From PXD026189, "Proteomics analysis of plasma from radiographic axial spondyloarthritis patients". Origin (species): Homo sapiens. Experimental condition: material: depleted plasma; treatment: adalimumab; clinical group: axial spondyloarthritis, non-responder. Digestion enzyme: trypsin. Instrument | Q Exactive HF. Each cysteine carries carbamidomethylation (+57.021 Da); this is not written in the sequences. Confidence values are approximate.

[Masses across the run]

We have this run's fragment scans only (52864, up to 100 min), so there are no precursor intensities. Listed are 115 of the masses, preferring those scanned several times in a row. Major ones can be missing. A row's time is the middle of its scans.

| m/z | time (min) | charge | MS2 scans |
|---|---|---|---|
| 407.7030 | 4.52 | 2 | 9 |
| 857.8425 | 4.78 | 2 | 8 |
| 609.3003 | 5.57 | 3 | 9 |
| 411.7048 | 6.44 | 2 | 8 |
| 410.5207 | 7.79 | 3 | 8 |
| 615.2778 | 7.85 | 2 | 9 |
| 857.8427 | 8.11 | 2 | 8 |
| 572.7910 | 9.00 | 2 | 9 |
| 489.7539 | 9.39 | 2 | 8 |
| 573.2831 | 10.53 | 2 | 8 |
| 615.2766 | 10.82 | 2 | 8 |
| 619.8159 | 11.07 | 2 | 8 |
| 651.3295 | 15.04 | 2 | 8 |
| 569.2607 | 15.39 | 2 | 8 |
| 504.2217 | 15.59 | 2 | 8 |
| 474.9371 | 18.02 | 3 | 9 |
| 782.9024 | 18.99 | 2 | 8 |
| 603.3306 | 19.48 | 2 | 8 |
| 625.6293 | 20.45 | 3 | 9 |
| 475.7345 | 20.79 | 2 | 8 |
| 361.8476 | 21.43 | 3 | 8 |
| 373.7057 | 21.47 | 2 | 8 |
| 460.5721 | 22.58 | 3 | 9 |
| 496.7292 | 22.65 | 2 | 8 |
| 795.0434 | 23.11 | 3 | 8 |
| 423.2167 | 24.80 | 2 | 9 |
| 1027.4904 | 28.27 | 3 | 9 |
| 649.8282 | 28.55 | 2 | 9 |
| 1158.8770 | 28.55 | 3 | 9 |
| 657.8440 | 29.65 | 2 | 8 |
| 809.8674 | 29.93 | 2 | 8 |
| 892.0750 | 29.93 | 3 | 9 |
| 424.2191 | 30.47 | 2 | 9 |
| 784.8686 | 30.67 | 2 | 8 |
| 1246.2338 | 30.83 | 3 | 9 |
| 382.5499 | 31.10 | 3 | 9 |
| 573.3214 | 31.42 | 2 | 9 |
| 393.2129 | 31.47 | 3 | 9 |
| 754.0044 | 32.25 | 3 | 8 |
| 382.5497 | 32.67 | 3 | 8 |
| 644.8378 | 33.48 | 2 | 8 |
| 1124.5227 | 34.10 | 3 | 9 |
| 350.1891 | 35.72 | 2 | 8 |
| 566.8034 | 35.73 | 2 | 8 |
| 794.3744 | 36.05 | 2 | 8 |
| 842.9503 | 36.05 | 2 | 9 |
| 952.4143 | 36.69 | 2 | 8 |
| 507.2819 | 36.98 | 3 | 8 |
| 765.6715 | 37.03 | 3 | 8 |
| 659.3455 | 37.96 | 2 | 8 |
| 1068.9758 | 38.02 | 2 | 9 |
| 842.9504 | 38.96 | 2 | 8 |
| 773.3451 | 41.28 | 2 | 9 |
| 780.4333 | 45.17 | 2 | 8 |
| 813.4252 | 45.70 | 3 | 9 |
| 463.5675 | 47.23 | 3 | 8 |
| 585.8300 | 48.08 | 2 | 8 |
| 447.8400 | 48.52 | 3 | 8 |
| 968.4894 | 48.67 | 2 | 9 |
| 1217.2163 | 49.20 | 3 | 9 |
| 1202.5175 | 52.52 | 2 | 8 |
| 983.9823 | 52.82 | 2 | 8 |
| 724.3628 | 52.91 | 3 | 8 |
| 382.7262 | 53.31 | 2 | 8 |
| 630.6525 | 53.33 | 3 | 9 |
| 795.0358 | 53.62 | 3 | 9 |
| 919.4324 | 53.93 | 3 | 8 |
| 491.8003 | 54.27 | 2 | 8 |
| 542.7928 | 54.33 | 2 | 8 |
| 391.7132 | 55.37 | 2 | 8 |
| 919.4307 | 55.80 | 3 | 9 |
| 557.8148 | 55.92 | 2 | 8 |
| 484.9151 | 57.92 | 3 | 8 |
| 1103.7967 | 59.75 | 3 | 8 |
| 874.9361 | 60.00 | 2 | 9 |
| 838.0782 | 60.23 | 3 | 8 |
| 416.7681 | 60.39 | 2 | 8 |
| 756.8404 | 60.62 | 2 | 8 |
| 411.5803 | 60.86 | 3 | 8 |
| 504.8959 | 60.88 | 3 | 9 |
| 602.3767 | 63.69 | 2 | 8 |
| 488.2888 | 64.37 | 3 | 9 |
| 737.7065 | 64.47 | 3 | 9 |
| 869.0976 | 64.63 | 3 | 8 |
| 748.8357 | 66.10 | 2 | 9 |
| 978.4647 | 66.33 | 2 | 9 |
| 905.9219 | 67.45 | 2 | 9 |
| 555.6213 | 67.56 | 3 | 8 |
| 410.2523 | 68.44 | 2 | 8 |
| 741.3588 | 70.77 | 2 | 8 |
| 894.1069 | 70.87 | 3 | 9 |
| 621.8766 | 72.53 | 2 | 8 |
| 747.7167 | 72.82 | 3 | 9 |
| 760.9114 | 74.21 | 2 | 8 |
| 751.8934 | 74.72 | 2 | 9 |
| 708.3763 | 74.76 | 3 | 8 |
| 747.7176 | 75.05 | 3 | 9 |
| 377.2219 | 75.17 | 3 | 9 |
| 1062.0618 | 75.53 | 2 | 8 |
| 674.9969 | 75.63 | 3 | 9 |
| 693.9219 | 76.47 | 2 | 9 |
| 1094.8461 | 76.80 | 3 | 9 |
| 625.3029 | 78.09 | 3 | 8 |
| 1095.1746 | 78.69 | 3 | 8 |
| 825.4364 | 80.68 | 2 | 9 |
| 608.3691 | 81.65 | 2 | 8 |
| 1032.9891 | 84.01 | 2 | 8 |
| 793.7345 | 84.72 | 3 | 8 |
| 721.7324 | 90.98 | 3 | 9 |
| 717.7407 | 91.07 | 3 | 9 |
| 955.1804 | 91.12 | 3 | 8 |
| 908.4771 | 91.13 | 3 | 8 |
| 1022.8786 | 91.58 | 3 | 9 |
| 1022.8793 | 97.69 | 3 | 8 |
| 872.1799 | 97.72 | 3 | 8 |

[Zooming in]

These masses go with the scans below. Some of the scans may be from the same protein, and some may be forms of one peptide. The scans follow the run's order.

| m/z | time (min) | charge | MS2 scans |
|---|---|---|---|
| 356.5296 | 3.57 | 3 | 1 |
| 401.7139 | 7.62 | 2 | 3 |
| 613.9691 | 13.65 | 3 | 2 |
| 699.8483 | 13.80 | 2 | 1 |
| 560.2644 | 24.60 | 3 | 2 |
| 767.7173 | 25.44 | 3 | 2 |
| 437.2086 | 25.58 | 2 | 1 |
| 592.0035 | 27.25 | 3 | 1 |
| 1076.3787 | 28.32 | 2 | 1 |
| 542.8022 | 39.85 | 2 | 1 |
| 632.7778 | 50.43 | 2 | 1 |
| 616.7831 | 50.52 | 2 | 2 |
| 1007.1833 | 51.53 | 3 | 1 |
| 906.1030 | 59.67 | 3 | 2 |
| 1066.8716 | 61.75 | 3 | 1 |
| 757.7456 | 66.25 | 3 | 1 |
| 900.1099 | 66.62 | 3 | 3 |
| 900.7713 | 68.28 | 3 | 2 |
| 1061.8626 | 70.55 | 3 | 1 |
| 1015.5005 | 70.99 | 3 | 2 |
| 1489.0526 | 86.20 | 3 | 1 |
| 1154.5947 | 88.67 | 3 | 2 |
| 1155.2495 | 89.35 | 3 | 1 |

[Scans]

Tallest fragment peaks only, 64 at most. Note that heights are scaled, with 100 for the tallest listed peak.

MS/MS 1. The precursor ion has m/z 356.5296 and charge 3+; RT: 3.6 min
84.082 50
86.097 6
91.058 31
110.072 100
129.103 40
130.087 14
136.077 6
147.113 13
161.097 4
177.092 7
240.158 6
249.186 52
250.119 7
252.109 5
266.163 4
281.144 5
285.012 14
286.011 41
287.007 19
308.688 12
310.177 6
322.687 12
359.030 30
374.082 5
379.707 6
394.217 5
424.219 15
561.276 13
Candidate: HKGALHNYK
Estimated probability: 0.99
Protein: Complement C5 (C5, P01031)
Fragment annotation: 110.072 imm(H), 84.082 imm(K-NH3), 129.103 y1-H2O, 424.219 y3, 130.087 y1-NH3, 561.276 y4, 147.113 y1, 322.687 b6 2+, 379.707 b7 2+, 310.177 y2, 136.077 imm(Y), 86.097 imm(L/I), 394.217 b4, 281.144 y4 2+, 266.163 b2

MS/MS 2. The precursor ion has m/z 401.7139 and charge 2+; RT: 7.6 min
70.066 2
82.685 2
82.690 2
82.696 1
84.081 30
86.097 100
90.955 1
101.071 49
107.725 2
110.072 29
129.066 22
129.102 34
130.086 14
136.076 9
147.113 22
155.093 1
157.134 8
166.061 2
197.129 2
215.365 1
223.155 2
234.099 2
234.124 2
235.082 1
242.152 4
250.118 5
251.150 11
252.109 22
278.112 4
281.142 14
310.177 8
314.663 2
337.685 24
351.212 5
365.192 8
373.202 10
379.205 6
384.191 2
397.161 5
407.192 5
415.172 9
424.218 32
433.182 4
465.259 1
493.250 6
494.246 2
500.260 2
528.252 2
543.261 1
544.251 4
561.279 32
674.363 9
Relative to scan 1, the neutral mass is about 265.15 Da lighter. The peaks in common include scan 1's y1, y2, y3, y4 and y4 2+. Shifted by that mass: that scan's b4 to 129.066 (b2 here).
Candidate: GALHNYK
Estimated probability: 0.99
Protein: Complement C5 (C5, P01031)
Fragment annotation: 86.097 imm(L/I), 101.071 a2, 129.102 y1-H2O, 561.279 y4, 424.218 y3, 84.081 imm(K-NH3), 110.072 imm(H), 337.685 y5 2+, 147.113 y1, 129.066 b2, 252.109 int(HN), 281.142 y4 2+, 130.086 y1-NH3, 251.150 int(LH), 373.202 y6 2+, 415.172 int(HNY), 674.363 y5, 136.076 imm(Y), 365.192 int(LHN), 310.177 y2, 493.250 b5, 379.205 b4, 407.192 y3-NH3, 351.212 a4, 250.118 int(NY-CO), 278.112 int(NY), 544.251 y4-NH3, 242.152 b3, 223.155 int(LH-CO), 465.259 a5

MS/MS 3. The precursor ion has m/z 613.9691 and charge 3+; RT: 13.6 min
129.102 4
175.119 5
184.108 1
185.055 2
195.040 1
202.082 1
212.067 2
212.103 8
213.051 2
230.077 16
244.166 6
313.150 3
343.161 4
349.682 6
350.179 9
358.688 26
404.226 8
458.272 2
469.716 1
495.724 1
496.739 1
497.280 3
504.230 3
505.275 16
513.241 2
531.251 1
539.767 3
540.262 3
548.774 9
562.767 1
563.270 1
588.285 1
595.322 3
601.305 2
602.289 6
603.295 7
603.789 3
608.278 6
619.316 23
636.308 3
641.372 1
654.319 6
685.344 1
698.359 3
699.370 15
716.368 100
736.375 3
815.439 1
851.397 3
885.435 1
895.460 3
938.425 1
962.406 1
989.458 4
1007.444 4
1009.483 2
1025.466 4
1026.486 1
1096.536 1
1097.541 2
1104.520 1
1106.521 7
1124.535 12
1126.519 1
Candidate: DNLQHKDSSVPNTGTAR
Estimated probability: 0.99
Protein: Complement C5 (C5, P01031)
Fragment annotation: 716.368 y7, 358.688 y7 2+, 619.316 y6, 505.275 y5, 230.077 b2, 1124.535 b10, 350.179 y7-NH3 2+, 212.103 int(PN), 404.226 y4, 1106.521 b10-H2O, 602.289 y6-NH3, 349.682 y7-H2O 2+, 608.278 b5, 175.119 y1, 1007.444 b9-H2O, 343.161 b3, 1025.466 b9, 698.359 y7-H2O, 851.397 b7, 313.150 int(PNT), 736.375 b6, 504.230 b9-H2O 2+, 601.305 y6-H2O, 213.051 b2-NH3, 513.241 b9 2+, 212.067 b2-H2O, 815.439 y8, 685.344 y13 2+, 469.716 b8 2+, 938.425 b8, 1104.520 y11, 563.270 b10 2+ isotope, 885.435 y9-NH3, 202.082 a2, 562.767 b10 2+, 184.108 int(PN-CO), 1096.536 a10

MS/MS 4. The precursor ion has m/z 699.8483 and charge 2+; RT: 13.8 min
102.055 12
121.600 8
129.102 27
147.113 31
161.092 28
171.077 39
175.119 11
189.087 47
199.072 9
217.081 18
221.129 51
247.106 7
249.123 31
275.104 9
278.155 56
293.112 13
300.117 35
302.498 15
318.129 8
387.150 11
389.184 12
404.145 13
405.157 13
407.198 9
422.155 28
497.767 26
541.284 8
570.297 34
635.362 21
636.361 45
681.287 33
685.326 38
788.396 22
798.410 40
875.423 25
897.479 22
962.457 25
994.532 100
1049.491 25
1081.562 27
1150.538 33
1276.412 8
Candidate: TSESPVIDHQGTK
Estimated probability: 0.99
Protein: Complement C5 (C5, P01031)
Fragment annotation: 994.532 y9, 189.087 b2, 798.410 y7, 171.077 b2-H2O, 685.326 y6, 300.117 b3-H2O, 570.297 y5, 147.113 y1, 161.092 a2, 129.102 y1-H2O, 1081.562 y10, 497.767 y9 2+, 897.479 y8, 217.081 int(SE), 405.157 b4, 102.055 imm(E), 387.150 b4-H2O, 199.072 int(SE-H2O), 541.284 y10 2+, 318.129 b3

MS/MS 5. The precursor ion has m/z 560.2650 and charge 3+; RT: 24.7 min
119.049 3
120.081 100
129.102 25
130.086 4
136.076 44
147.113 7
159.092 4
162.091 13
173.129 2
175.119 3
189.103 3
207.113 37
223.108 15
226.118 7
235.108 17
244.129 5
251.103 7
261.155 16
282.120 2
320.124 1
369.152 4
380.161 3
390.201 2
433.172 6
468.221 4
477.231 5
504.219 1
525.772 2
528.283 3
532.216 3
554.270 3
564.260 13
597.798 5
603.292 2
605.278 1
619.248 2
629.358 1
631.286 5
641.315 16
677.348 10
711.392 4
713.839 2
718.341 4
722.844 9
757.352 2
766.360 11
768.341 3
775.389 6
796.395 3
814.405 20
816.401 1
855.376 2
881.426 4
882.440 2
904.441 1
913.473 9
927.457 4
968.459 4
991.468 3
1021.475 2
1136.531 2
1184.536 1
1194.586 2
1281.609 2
Candidate: FSYSSGHVHLSSENK
Estimated probability: 0.99
Protein: Complement C5 (C5, P01031)
Fragment annotation: 120.081 imm(F), 136.076 imm(Y), 207.113 a2, 129.102 y1-H2O, 814.405 y7, 235.108 b2, 641.315 y12 2+, 261.155 y2, 223.108 int(SY-CO), 564.260 y5, 766.360 y14 2+, 677.348 y6, 722.844 y13 2+, 913.473 y8, 147.113 y1, 251.103 int(SY), 597.798 y11 2+, 477.231 y4, 244.129 y2-NH3, 130.086 y1-NH3, 369.152 int(SSGH), 796.395 y7-H2O, 380.161 b3-H2O, 1281.609 y12, 757.352 y14-H2O 2+, 713.839 y13-H2O 2+, 525.772 y9 2+, 1194.586 y11, 390.201 y3, 282.120 int(SGH), 1184.536 b11-H2O

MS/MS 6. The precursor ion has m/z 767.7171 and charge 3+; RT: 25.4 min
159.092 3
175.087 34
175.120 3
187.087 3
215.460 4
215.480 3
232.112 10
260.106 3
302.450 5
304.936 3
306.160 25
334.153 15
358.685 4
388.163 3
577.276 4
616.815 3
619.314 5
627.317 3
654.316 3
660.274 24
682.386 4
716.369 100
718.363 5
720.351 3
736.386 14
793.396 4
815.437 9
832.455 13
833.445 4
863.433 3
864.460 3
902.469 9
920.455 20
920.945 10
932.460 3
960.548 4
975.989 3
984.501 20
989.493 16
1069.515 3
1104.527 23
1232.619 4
Relative to scan 3, the neutral mass is about 461.24 Da heavier. Shared peaks include scan 3's y1, y6, y7, y7 2+, y8 and y11. Moved by the same mass, divided by the ion's charge: that scan's b5 to 1069.515 (b8 here), b10 2+ to 793.396 (b13 2+ here).
Candidate: FWKDNLQHKDSSVPNTGTAR
Estimated probability: 0.99
Protein: Complement C5 (C5, P01031)
Fragment annotation: 716.369 y7, 306.160 a2, 1104.527 y11, 984.501 y18 2+, 920.455 y17 2+, 989.493 y10, 334.153 b2, 815.437 y8, 902.469 y9, 619.314 y6, 793.396 b13 2+, 358.685 y7 2+, 1232.619 y12, 577.276 b4, 975.989 y18-NH3 2+, 1069.515 b8, 616.815 y12 2+, 932.460 b7, 159.092 imm(W), 175.120 y1

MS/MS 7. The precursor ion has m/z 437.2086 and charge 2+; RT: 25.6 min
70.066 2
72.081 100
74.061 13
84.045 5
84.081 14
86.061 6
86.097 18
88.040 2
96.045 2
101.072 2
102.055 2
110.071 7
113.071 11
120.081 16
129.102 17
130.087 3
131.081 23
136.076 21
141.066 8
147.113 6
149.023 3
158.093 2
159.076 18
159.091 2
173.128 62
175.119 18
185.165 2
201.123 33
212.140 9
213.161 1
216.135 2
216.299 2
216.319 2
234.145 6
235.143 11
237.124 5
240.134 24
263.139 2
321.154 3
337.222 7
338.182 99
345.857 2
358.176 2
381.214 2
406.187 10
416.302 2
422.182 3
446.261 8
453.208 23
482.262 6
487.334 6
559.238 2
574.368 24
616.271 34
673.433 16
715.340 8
Candidate: GTVYN[+0.9840]YR
Estimated probability: 0.99
Protein: Complement C5 (C5, P01031)
Fragment annotation: 72.081 imm(V), 338.182 y2, 173.128 int(TV-CO), 616.271 y4, 201.123 int(TV), 240.134 b3-H2O, 131.081 a2, 453.208 y3, 136.076 imm(Y), 175.119 y1, 159.076 b2, 74.061 imm(T), 235.143 int(VY-CO), 715.340 y5, 141.066 b2-H2O, 321.154 y2-NH3, 158.093 y1-NH3, 263.139 int(VY), 358.176 y5 2+

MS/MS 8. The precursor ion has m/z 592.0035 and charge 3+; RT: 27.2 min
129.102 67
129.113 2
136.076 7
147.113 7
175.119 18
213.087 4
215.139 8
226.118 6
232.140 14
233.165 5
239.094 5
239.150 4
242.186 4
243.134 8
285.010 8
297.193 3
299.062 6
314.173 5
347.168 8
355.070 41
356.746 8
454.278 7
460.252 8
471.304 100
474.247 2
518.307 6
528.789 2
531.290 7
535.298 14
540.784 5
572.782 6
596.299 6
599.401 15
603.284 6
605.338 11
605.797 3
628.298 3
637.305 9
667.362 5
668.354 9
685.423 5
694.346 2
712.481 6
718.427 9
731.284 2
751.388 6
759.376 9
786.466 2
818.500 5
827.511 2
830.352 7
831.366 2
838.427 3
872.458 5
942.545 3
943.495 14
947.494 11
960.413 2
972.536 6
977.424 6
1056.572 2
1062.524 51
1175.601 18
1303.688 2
Candidate: VRVYSLNDDLKPAKR
Estimated probability: 0.99
Protein: Complement C5 (C5, P01031)
Fragment annotation: 471.304 y4, 1062.524 b9, 1175.601 b10, 175.119 y1, 599.401 y5, 605.338 b5, 947.494 b8, 718.427 b6, 356.746 y6 2+, 136.076 imm(Y), 454.278 y4-NH3, 712.481 y6, 518.307 b4, 242.186 int(LK), 239.150 b2-NH3, 942.545 y8, 297.193 int(KPA), 474.247 b8 2+, 827.511 y7, 129.113 imm(R), 528.789 y9 2+, 1056.572 y9, 1303.688 b11

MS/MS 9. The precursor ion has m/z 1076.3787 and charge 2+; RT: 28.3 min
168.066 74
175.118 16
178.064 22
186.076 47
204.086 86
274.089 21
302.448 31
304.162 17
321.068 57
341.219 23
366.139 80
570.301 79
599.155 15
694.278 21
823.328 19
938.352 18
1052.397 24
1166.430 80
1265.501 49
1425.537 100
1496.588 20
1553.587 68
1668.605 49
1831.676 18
Candidate: CCYDGACVNNDETCEQ[+0.9840]R
Estimated probability: 0.98
Protein: Complement C5 (C5, P01031)
Fragment annotation: 1425.537 y11, 1166.430 y9, 1553.587 y13, 321.068 b2, 1265.501 y10, 1668.605 y14, 1052.397 y8, 694.278 y5, 1496.588 y12, 823.328 y6, 1831.676 y15, 938.352 y7, 304.162 y2, 175.118 y1, 599.155 b4

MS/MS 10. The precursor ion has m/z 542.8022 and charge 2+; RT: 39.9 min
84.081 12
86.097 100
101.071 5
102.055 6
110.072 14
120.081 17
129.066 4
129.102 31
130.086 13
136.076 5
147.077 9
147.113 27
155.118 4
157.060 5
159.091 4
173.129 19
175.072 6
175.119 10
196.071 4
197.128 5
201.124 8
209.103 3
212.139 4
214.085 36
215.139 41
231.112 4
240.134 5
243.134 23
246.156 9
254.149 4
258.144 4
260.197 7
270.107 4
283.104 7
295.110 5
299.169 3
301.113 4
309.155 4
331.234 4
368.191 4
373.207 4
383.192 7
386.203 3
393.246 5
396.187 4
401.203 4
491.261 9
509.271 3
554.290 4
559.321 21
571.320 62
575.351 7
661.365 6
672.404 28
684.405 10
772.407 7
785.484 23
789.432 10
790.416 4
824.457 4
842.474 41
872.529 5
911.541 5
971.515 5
Candidate: LQ[+0.9840]GTLPVEAR
Estimated probability: 0.99
Protein: Complement C5 (C5, P01031)
Fragment annotation: 86.097 imm(L/I), 571.320 y5, 215.139 a2, 842.474 y8, 243.134 b2, 684.405 y6, 175.119 y1, 246.156 y2, 383.192 b4-H2O, 102.055 imm(E), 971.515 y9, 197.128 int(PV), 401.203 b4, 554.290 y5-NH3, 824.457 y8-H2O, 373.207 a4

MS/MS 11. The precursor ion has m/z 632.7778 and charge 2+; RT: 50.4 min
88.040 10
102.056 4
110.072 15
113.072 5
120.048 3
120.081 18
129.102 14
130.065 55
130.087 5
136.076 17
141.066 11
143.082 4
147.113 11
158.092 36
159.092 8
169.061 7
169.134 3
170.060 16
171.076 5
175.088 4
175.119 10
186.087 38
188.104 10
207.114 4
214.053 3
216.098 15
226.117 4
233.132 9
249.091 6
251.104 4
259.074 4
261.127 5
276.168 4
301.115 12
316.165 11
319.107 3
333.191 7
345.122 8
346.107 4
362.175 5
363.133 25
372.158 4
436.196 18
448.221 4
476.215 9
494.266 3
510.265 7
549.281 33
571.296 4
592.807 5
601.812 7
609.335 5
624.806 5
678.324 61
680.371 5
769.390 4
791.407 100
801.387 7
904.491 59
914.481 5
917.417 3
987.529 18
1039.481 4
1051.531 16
Candidate: no confident match

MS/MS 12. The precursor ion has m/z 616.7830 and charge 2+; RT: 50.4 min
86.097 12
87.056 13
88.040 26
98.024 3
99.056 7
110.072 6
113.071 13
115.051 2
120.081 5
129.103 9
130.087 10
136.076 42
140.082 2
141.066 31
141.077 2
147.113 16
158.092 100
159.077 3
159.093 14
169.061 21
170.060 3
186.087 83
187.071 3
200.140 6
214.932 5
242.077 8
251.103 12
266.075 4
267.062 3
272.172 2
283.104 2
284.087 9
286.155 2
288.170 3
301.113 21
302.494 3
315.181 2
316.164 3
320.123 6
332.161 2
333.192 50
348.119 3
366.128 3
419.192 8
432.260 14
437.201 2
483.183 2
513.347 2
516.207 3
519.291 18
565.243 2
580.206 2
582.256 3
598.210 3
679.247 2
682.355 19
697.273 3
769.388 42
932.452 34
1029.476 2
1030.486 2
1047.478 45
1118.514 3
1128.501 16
Candidate: NADYSYSVWK
Estimated probability: 0.99
Protein: Complement C5 (C5, P01031)
Fragment annotation: 158.092 a2, 186.087 b2, 333.192 y2, 1047.478 y8, 769.388 y6, 136.076 imm(Y), 932.452 y7, 88.040 imm(D), 169.061 b2-NH3, 301.113 b3, 682.355 y5, 519.291 y4, 147.113 y1, 432.260 y3, 159.093 imm(W), 87.056 a1, 251.103 int(YS), 130.087 y1-NH3, 284.087 b3-NH3, 129.103 y1-H2O, 159.077 int(AD-CO), 316.164 y2-NH3, 366.128 int(DYS), 1118.514 y9, 187.071 int(AD), 348.119 int(DYS-H2O), 1030.486 y8-H2O isotope, 286.155 int(VW), 1029.476 y8-H2O, 437.201 int(SYSV), 315.181 y2-H2O, 283.104 b3-H2O

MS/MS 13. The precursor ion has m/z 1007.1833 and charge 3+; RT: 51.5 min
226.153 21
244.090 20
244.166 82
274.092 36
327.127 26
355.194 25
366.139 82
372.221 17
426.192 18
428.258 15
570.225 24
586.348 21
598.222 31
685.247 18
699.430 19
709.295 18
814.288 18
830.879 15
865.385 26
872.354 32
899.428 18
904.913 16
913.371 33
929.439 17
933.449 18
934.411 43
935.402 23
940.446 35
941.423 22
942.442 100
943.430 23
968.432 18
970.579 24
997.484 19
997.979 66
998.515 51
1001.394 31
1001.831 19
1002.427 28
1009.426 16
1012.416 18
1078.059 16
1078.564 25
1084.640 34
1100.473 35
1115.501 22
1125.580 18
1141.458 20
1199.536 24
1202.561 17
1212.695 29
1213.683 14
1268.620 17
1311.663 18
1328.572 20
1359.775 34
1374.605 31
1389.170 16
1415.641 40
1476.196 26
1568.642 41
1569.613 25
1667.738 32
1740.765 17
Candidate: FSYSSGHVHLSSENKFQNSAILTIQPK
Estimated probability: 0.90
Protein: Complement C5 (C5, P01031)
Fragment annotation: 244.166 y2, 1359.775 y12, 1084.640 y10, 1212.695 y11, 1002.427 b9, 865.385 b8, 355.194 y3-NH3, 1078.564 y19 2+ isotope, 970.579 y9, 1115.501 b10, 226.153 y2-H2O, 586.348 y5, 699.430 y6, 1311.663 y24 2+, 968.432 b17 2+, 372.221 y3, 1202.561 b11, 1078.059 y19 2+, 830.879 b15 2+

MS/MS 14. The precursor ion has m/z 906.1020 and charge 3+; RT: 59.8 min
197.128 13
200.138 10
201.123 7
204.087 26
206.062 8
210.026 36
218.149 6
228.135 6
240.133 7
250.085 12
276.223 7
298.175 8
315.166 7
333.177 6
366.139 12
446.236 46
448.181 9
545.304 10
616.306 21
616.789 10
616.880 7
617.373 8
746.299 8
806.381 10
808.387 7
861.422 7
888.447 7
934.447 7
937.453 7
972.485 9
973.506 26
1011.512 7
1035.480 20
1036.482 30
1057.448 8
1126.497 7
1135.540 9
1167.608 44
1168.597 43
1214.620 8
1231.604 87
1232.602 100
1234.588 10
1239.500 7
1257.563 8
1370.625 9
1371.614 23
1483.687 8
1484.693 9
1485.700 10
Candidate: EKFSDASYQ[+0.9840]SINIPVTQNM[+15.9949]VPSSR at M+1
Estimated probability: 0.90
Protein: Complement C5 (C5, P01031)
Fragment annotation: 1232.602 y11 isotope, 1231.604 y11, 446.236 y4, 1167.608 y11-CH4SO, 1036.482 y9 isotope, 1371.614 b12, 616.306 y11 2+, 1035.480 y9, 1485.700 b13 isotope, 806.381 y7, 545.304 y5, 1484.693 b13, 1135.540 b20 2+, 1057.448 b9, 1257.563 b11, 298.175 int(PVT), 315.166 int(SIN), 934.447 y8, 240.133 b2-H2O

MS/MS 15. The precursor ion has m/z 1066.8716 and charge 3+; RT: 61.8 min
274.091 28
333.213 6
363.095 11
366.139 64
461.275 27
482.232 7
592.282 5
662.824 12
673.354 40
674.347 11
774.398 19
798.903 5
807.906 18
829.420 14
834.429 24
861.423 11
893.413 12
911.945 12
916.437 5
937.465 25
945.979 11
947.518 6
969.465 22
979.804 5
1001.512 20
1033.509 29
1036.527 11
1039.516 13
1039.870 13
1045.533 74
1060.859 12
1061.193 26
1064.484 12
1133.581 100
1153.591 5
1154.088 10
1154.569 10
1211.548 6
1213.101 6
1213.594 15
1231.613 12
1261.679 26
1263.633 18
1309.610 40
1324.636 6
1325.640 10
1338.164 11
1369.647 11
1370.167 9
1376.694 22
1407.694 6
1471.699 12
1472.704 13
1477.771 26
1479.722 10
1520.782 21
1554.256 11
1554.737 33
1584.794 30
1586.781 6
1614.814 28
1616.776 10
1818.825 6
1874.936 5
Candidate: RM[+15.9949]PITYDNGFLFIHTDKPVYTPDQSVK
Estimated probability: 0.99
Protein: Complement C5 (C5, P01031)
Fragment annotation: 1133.581 y10, 1045.533 prec-CH4SO 3+, 673.354 y6, 1584.794 b13, 1033.509 b17 2+, 1614.814 y14, 461.275 y4, 1477.771 y13, 1261.679 y11, 1061.193 prec-NH3 3+, 937.465 y8, 1376.694 y12, 969.465 b16 2+, 1520.782 b13-CH4SO, 774.398 y7, 807.906 y14 2+, 1263.633 b21 2+, 1213.594 b20 2+ isotope, 829.420 b7-CH4SO, 1472.704 b12 isotope, 911.945 b15 2+, 1471.699 b12, 1060.859 prec-H2O 3+, 1064.484 b9, 662.824 b11 2+, 893.413 b7, 1369.647 b23 2+, 861.423 b14 2+, 1036.527 y9, 1154.088 y20 2+ isotope, 482.232 int(HTDK), 1211.548 b10, 333.213 y3, 1324.636 b11, 1213.101 b20 2+, 1407.694 b12-CH4SO, 798.903 y14-H2O 2+, 1153.591 y20 2+, 1874.936 y16

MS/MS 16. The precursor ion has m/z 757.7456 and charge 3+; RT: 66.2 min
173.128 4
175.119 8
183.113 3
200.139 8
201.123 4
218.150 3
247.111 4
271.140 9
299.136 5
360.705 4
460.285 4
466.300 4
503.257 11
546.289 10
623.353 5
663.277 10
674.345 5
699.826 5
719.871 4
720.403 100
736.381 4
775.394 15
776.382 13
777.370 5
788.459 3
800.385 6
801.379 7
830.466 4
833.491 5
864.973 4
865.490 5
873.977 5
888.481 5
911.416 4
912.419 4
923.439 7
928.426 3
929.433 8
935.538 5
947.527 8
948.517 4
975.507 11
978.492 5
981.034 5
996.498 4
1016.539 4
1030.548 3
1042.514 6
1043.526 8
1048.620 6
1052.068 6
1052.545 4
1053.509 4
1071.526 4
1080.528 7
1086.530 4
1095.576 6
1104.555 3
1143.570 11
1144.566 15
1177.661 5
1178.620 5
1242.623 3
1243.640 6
Candidate: AKVFKDVFLEM[+15.9949]NIPYSVVR
Estimated probability: 0.99
Protein: Complement C5 (C5, P01031)
Fragment annotation: 720.403 y6, 546.289 int(PYSVV), 200.139 b2, 947.527 y8, 175.119 y1, 1048.620 b9, 935.538 b8, 623.353 y5, 1177.661 b10, 833.491 y7, 978.492 y16-NH3 2+, 360.705 y6 2+, 460.285 y4, 719.871 b12 2+, 788.459 b7, 183.113 b2-NH3

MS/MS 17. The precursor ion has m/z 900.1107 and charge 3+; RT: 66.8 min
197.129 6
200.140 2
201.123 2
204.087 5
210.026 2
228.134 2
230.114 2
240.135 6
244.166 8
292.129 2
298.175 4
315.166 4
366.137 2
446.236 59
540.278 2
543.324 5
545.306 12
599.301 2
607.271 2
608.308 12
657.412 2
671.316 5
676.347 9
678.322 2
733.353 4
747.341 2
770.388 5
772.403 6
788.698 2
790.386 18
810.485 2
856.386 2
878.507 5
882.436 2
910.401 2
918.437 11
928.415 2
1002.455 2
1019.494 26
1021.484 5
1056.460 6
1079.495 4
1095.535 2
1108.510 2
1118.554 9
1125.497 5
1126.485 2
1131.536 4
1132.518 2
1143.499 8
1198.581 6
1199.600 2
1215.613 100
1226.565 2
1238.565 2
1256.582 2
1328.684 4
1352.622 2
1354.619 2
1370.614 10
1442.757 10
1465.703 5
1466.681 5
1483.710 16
Candidate: EKFSDASYQSINIPVTQNMVPSSR
Estimated probability: 0.99
Protein: Complement C5 (C5, P01031)
Fragment annotation: 1215.613 y11, 446.236 y4, 1019.494 y9, 790.386 y7, 1483.710 b13, 608.308 y11 2+, 545.306 y5, 918.437 y8, 1370.614 b12, 1442.757 y13, 1118.554 y10, 676.347 y6, 1143.499 b10, 197.129 int(PV), 1056.460 b9, 1198.581 y11-NH3, 240.135 b2-H2O, 1125.497 b10-H2O, 1466.681 b13-NH3, 1465.703 b13-H2O, 671.316 int(PVTQNM), 1328.684 y12, 298.175 int(PVT), 733.353 b13-H2O 2+, 315.166 int(SIN), 200.140 int(IN-CO), 1238.565 b11-H2O, 228.134 int(IN), 201.123 int(SI), 1256.582 b11, 292.129 int(YQ), 678.322 b6, 928.415 b8, 1352.622 b12-H2O, 599.301 y11-H2O 2+, 1095.535 y20-NH3 2+, 1002.455 y9-NH3, 540.278 int(PVTQN), 230.114 int(TQ), 910.401 b8-H2O, 1126.485 b10-NH3, 747.341 b7-H2O, 882.436 b16-NH3 2+, 607.271 b5

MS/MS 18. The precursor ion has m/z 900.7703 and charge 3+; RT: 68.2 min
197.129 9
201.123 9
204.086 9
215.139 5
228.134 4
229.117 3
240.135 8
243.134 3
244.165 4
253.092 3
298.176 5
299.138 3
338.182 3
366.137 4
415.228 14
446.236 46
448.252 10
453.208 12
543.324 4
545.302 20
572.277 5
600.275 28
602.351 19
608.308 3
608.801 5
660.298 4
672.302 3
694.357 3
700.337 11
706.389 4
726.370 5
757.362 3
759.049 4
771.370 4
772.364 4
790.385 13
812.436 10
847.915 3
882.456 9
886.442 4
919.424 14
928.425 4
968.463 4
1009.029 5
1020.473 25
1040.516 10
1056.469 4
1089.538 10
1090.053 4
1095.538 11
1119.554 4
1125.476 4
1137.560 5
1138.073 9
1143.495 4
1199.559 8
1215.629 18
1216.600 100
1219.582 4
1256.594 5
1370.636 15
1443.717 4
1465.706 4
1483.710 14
Candidate: EKFSDASYQSINIPVTQ[+0.9840]NMVPSSR at M+1
Estimated probability: 0.90
Protein: Complement C5 (C5, P01031)
Fragment annotation: 1216.600 y11, 446.236 y4, 1020.473 y9, 545.302 y5, 1370.636 b12, 919.424 y8, 1483.710 b13, 790.385 y7, 1095.538 y20-H2O 2+, 197.129 int(PV), 201.123 int(SI), 240.135 b2-H2O, 1199.559 y11-NH3, 608.801 y11 2+, 298.176 int(PVT), 1256.594 b11, 1443.717 y13, 1125.476 b10-H2O, 1143.495 b10, 772.364 y7-H2O, 228.134 int(IN), 1219.582 b22 2+, 1056.469 b9, 1119.554 y10, 1465.706 b13-H2O, 660.298 b6-H2O, 886.442 y16 2+, 672.302 int(PVTQ[+0.9840]NM)

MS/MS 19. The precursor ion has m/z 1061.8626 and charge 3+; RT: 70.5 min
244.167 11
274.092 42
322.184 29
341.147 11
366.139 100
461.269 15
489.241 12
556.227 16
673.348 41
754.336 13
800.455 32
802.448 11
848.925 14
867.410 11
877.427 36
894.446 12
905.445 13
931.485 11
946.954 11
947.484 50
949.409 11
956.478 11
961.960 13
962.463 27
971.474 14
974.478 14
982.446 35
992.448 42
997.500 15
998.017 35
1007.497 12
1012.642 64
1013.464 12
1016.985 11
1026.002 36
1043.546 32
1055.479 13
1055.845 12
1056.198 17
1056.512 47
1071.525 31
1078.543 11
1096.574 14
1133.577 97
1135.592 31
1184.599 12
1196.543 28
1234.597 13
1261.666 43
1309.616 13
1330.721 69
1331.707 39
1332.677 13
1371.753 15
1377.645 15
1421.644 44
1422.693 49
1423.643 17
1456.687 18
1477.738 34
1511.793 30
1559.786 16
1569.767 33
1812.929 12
Against scan 15, the neutral mass is about 15.03 Da lighter. The peaks in common include that scan's y4, y6, y10 and y11. Shifted by that mass, divided by the ion's charge: that scan's b10 to 1196.543, b11 to 1309.616, b12 to 1456.687, b13 to 1569.767, b16 2+ to 961.960.
Candidate: RMPITYDN[+0.9840]GFLFIHTDKPVYTPDQSVK
Estimated probability: 0.90
Protein: Complement C5 (C5, P01031)
Fragment annotation: 1133.577 y10, 1261.666 y11, 992.448 b8, 673.348 y6, 877.427 b7, 1026.002 b17 2+, 1477.738 y13, 1569.767 b13, 1196.543 b10, 962.463 b16 2+ isotope, 1456.687 b12, 461.269 y4, 1096.574 y19 2+, 1309.616 b11, 961.960 b16 2+, 1055.845 prec-H2O 3+, 1016.985 b17-H2O 2+

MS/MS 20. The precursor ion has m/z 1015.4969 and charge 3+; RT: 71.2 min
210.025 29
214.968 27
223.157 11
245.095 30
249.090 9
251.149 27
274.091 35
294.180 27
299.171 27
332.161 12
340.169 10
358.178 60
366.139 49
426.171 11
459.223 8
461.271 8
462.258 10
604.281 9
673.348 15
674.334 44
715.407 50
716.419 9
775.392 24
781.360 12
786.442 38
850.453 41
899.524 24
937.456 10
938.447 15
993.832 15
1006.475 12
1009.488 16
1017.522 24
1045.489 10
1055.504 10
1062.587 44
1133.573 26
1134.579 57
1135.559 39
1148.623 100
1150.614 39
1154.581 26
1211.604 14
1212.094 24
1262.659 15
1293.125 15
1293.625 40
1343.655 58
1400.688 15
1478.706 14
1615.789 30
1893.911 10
Candidate: M[+15.9949]PITYDN[+0.9840]GFLFIHTDKPVYTPDQ[+0.9840]SVK
Estimated probability: 0.70
Also possible: M[+15.9949]PITYDNGFLFIHTDKPVYTPDQ[+0.9840]SVK at M+1 (confidence 0.10)
Protein: Complement C5 (C5, P01031), if the peptide is right
Fragment annotation (first sequence): 358.178 b3, 1134.579 y10, 674.334 y6, 1293.625 y22 2+, 1135.559 b19 2+, 245.095 b2, 1615.789 y14, 294.180 b3-CH4SO, 1154.581 y20 2+, 1212.094 y21 2+, 775.392 y7, 1009.488 prec-H2O 3+, 1262.659 y11, 938.447 y8, 1400.688 y24 2+, 340.169 b3-H2O, 1045.489 b18-NH3 2+, 462.258 y4, 604.281 b5-H2O, 459.223 b4

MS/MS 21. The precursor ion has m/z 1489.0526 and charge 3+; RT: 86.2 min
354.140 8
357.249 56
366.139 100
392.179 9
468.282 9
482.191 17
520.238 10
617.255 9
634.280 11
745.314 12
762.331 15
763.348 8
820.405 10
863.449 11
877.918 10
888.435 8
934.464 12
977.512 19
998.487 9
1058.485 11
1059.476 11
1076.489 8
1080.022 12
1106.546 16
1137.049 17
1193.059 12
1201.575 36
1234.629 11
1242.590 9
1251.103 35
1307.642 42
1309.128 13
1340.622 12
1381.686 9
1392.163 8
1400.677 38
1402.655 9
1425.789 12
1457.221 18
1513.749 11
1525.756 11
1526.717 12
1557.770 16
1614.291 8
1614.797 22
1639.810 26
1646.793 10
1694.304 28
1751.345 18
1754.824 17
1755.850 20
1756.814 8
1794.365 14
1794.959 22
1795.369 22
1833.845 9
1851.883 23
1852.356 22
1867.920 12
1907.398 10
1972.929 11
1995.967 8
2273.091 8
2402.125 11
Candidate: YVEQNQNSICNSLLWLVENYQLDNGSFKENSQYQPIK at M+2
Estimated probability: 0.60
Also possible: YVEQNQNSICN[+0.9840]SLLWLVENYQLDNGSFKENSQYQPIK at M+1 (confidence 0.25); YVEQNQN[+0.9840]SICNSLLWLVENYQLDNGSFKENSQYQPIK at M+1 (confidence 0.15)
Protein: Complement C5 (C5, P01031)
Fragment annotation (first sequence): 357.249 y3, 1307.642 y22 2+, 1400.677 y23 2+, 1201.575 y20 2+, 1251.103 y21 2+, 1694.304 y28 2+, 1639.810 y14, 1614.797 y27 2+ isotope, 977.512 y8, 1457.221 y24 2+, 1754.824 y15, 1137.049 y19 2+, 1106.546 y9, 762.331 b6, 1794.365 y30 2+, 934.464 y16 2+, 1080.022 y18 2+, 1867.920 y16, 1193.059 y20-NH3 2+, 745.314 b6-NH3, 863.449 y7, 634.280 b5, 1525.756 y13, 1059.476 b9-NH3, 1058.485 b9-H2O, 1513.749 y25 2+, 2402.125 y20, 1234.629 y10, 820.405 y14 2+, 520.238 b4, 877.918 y15 2+, 1242.590 y21-NH3 2+, 392.179 b3, 998.487 y17 2+, 617.255 b5-NH3, 1381.686 y11, 468.282 y4-NH3, 2273.091 y19, 1995.967 y17, 1614.291 y27 2+, 1076.489 b9, 1392.163 y23-NH3 2+

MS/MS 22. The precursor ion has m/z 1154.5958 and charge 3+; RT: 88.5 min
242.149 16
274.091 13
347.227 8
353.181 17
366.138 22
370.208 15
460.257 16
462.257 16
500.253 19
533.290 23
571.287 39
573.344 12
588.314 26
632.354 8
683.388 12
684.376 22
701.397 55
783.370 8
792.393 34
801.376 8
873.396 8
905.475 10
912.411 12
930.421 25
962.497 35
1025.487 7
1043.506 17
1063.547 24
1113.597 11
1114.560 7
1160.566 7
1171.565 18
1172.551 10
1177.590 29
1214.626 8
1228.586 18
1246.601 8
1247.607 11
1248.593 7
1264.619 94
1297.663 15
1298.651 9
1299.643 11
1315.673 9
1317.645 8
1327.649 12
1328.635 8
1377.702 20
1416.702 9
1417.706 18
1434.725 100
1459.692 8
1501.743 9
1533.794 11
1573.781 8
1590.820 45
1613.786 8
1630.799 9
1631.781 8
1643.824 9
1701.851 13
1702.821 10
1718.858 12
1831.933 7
Candidate: QLQFALPDSLTTWEIQGVGISNTGICVADTVK
Estimated probability: 0.99
Protein: Complement C5 (C5, P01031)
Fragment annotation: 1434.725 y14, 1264.619 y12, 701.397 b6, 1590.820 y16, 571.287 b5-NH3, 962.497 y9, 792.393 y7, 1177.590 y11, 588.314 b5, 1063.547 y10, 533.290 y5, 684.376 b6-NH3, 1377.702 y13, 500.253 b4-NH3, 1417.706 y14-NH3, 353.181 b3-NH3, 460.257 int(LQFA), 242.149 b2, 462.257 y4, 1297.663 b12-H2O, 370.208 b3, 1701.851 y17-NH3, 683.388 b6-H2O, 1718.858 y17, 1533.794 y15, 1299.643 b12-NH3 isotope, 1247.607 y12-NH3, 1113.597 b10, 905.475 y8, 1315.673 b12, 1630.799 b14, 1298.651 b12-NH3, 1501.743 b13, 1416.702 y14-H2O, 1214.626 b11, 1573.781 y16-NH3, 632.354 y6, 1246.601 y12-H2O, 347.227 y3, 1613.786 b14-NH3, 1831.933 y18, 1160.566 y11-NH3

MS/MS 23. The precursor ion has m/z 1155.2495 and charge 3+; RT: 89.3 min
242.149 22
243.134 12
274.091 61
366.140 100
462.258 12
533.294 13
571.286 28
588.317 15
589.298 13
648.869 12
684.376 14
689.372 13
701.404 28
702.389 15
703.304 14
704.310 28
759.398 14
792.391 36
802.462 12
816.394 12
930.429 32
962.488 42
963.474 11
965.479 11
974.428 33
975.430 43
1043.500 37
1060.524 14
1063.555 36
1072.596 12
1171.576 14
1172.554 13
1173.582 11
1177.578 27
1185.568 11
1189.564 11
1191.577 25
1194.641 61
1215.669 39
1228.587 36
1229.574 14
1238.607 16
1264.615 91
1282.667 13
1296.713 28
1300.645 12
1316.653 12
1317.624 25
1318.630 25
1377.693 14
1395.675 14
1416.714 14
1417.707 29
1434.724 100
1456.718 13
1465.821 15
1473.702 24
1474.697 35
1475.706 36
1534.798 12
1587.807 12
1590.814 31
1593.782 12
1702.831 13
Candidate: QLQ[+0.9840]FALPDSLTTWEIQGVGISNTGICVADTVK at M+1
Estimated probability: 0.55
Also possible: QLQ[+0.9840]FALPDSLTTWEIQ[+0.9840]GVGISNTGICVADTVK (confidence 0.20); Q[+0.9840]LQFALPDSLTTWEIQ[+0.9840]GVGISNTGICVADTVK (confidence 0.10)
Protein: Complement C5 (C5, P01031)
Fragment annotation (first sequence): 1434.724 y14, 1264.615 y12, 962.488 y9, 1063.555 y10, 792.391 y7, 1590.814 y16, 1417.707 y14-NH3, 571.286 b5-H2O, 1177.578 y11, 242.149 b2, 702.389 b6, 1416.714 y14-H2O, 1377.693 y13, 684.376 b6-H2O, 533.294 y5, 589.298 b5, 462.258 y4, 1316.653 b12

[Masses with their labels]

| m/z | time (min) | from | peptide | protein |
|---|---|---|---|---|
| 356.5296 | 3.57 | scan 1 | HKGALHNYK | C5 |
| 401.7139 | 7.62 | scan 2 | GALHNYK | C5 |
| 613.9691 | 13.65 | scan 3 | DNLQHKDSSVPNTGTAR | C5 |
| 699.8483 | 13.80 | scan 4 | TSESPVIDHQGTK | C5 |
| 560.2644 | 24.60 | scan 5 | FSYSSGHVHLSSENK | C5 |
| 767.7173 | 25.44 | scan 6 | FWKDNLQHKDSSVPNTGTAR | C5 |
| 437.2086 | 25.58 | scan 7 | GTVYN[+0.9840]YR | C5 |
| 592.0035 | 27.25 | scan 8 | VRVYSLNDDLKPAKR | C5 |
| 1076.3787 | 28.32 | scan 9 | CCYDGACVNNDETCEQ[+0.9840]R | C5 |
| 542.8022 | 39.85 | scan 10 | LQ[+0.9840]GTLPVEAR | C5 |
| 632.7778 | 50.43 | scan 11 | unassigned | - |
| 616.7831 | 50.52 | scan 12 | NADYSYSVWK | C5 |
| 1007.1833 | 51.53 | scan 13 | FSYSSGHVHLSSENKFQNSAILTIQPK | C5 |
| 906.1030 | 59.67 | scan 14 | EKFSDASYQ[+0.9840]SINIPVTQNM[+15.9949]VPSSR at M+1 | C5 |
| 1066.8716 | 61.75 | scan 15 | RM[+15.9949]PITYDNGFLFIHTDKPVYTPDQSVK | C5 |
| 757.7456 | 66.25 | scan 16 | AKVFKDVFLEM[+15.9949]NIPYSVVR | C5 |
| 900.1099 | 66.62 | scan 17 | EKFSDASYQSINIPVTQNMVPSSR | C5 |
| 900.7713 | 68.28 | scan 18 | EKFSDASYQSINIPVTQ[+0.9840]NMVPSSR at M+1 | C5 |
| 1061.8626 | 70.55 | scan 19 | RMPITYDN[+0.9840]GFLFIHTDKPVYTPDQSVK | C5 |
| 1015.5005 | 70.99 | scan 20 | M[+15.9949]PITYDN[+0.9840]GFLFIHTDKPVYTPDQ[+0.9840]SVK (uncertain) | C5, if the peptide is right |
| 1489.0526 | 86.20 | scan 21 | YVEQNQNSICNSLLWLVENYQLDNGSFKENSQYQPIK at M+2 (uncertain) | C5 |
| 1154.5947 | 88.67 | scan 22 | QLQFALPDSLTTWEIQGVGISNTGICVADTVK | C5 |
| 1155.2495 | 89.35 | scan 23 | QLQ[+0.9840]FALPDSLTTWEIQGVGISNTGICVADTVK at M+1 (modification uncertain) | C5 |

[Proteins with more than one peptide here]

- Scans 1, 2, 3, 4, 5, 6, 7, 8, 9, 10, 12, 13, 14, 15, 16, 17, 18, 19, 21, 22 and 23: 17 peptides of Complement C5 (C5, P01031). These scans cover residues 64-90, 116-157, 516-539, 698-714, 785-835, 843-849, 867-879, 1061-1070, 1092-1138, 1227-1246 and 1319-1327 of its 1676 residues. Scan 20 may belong here too.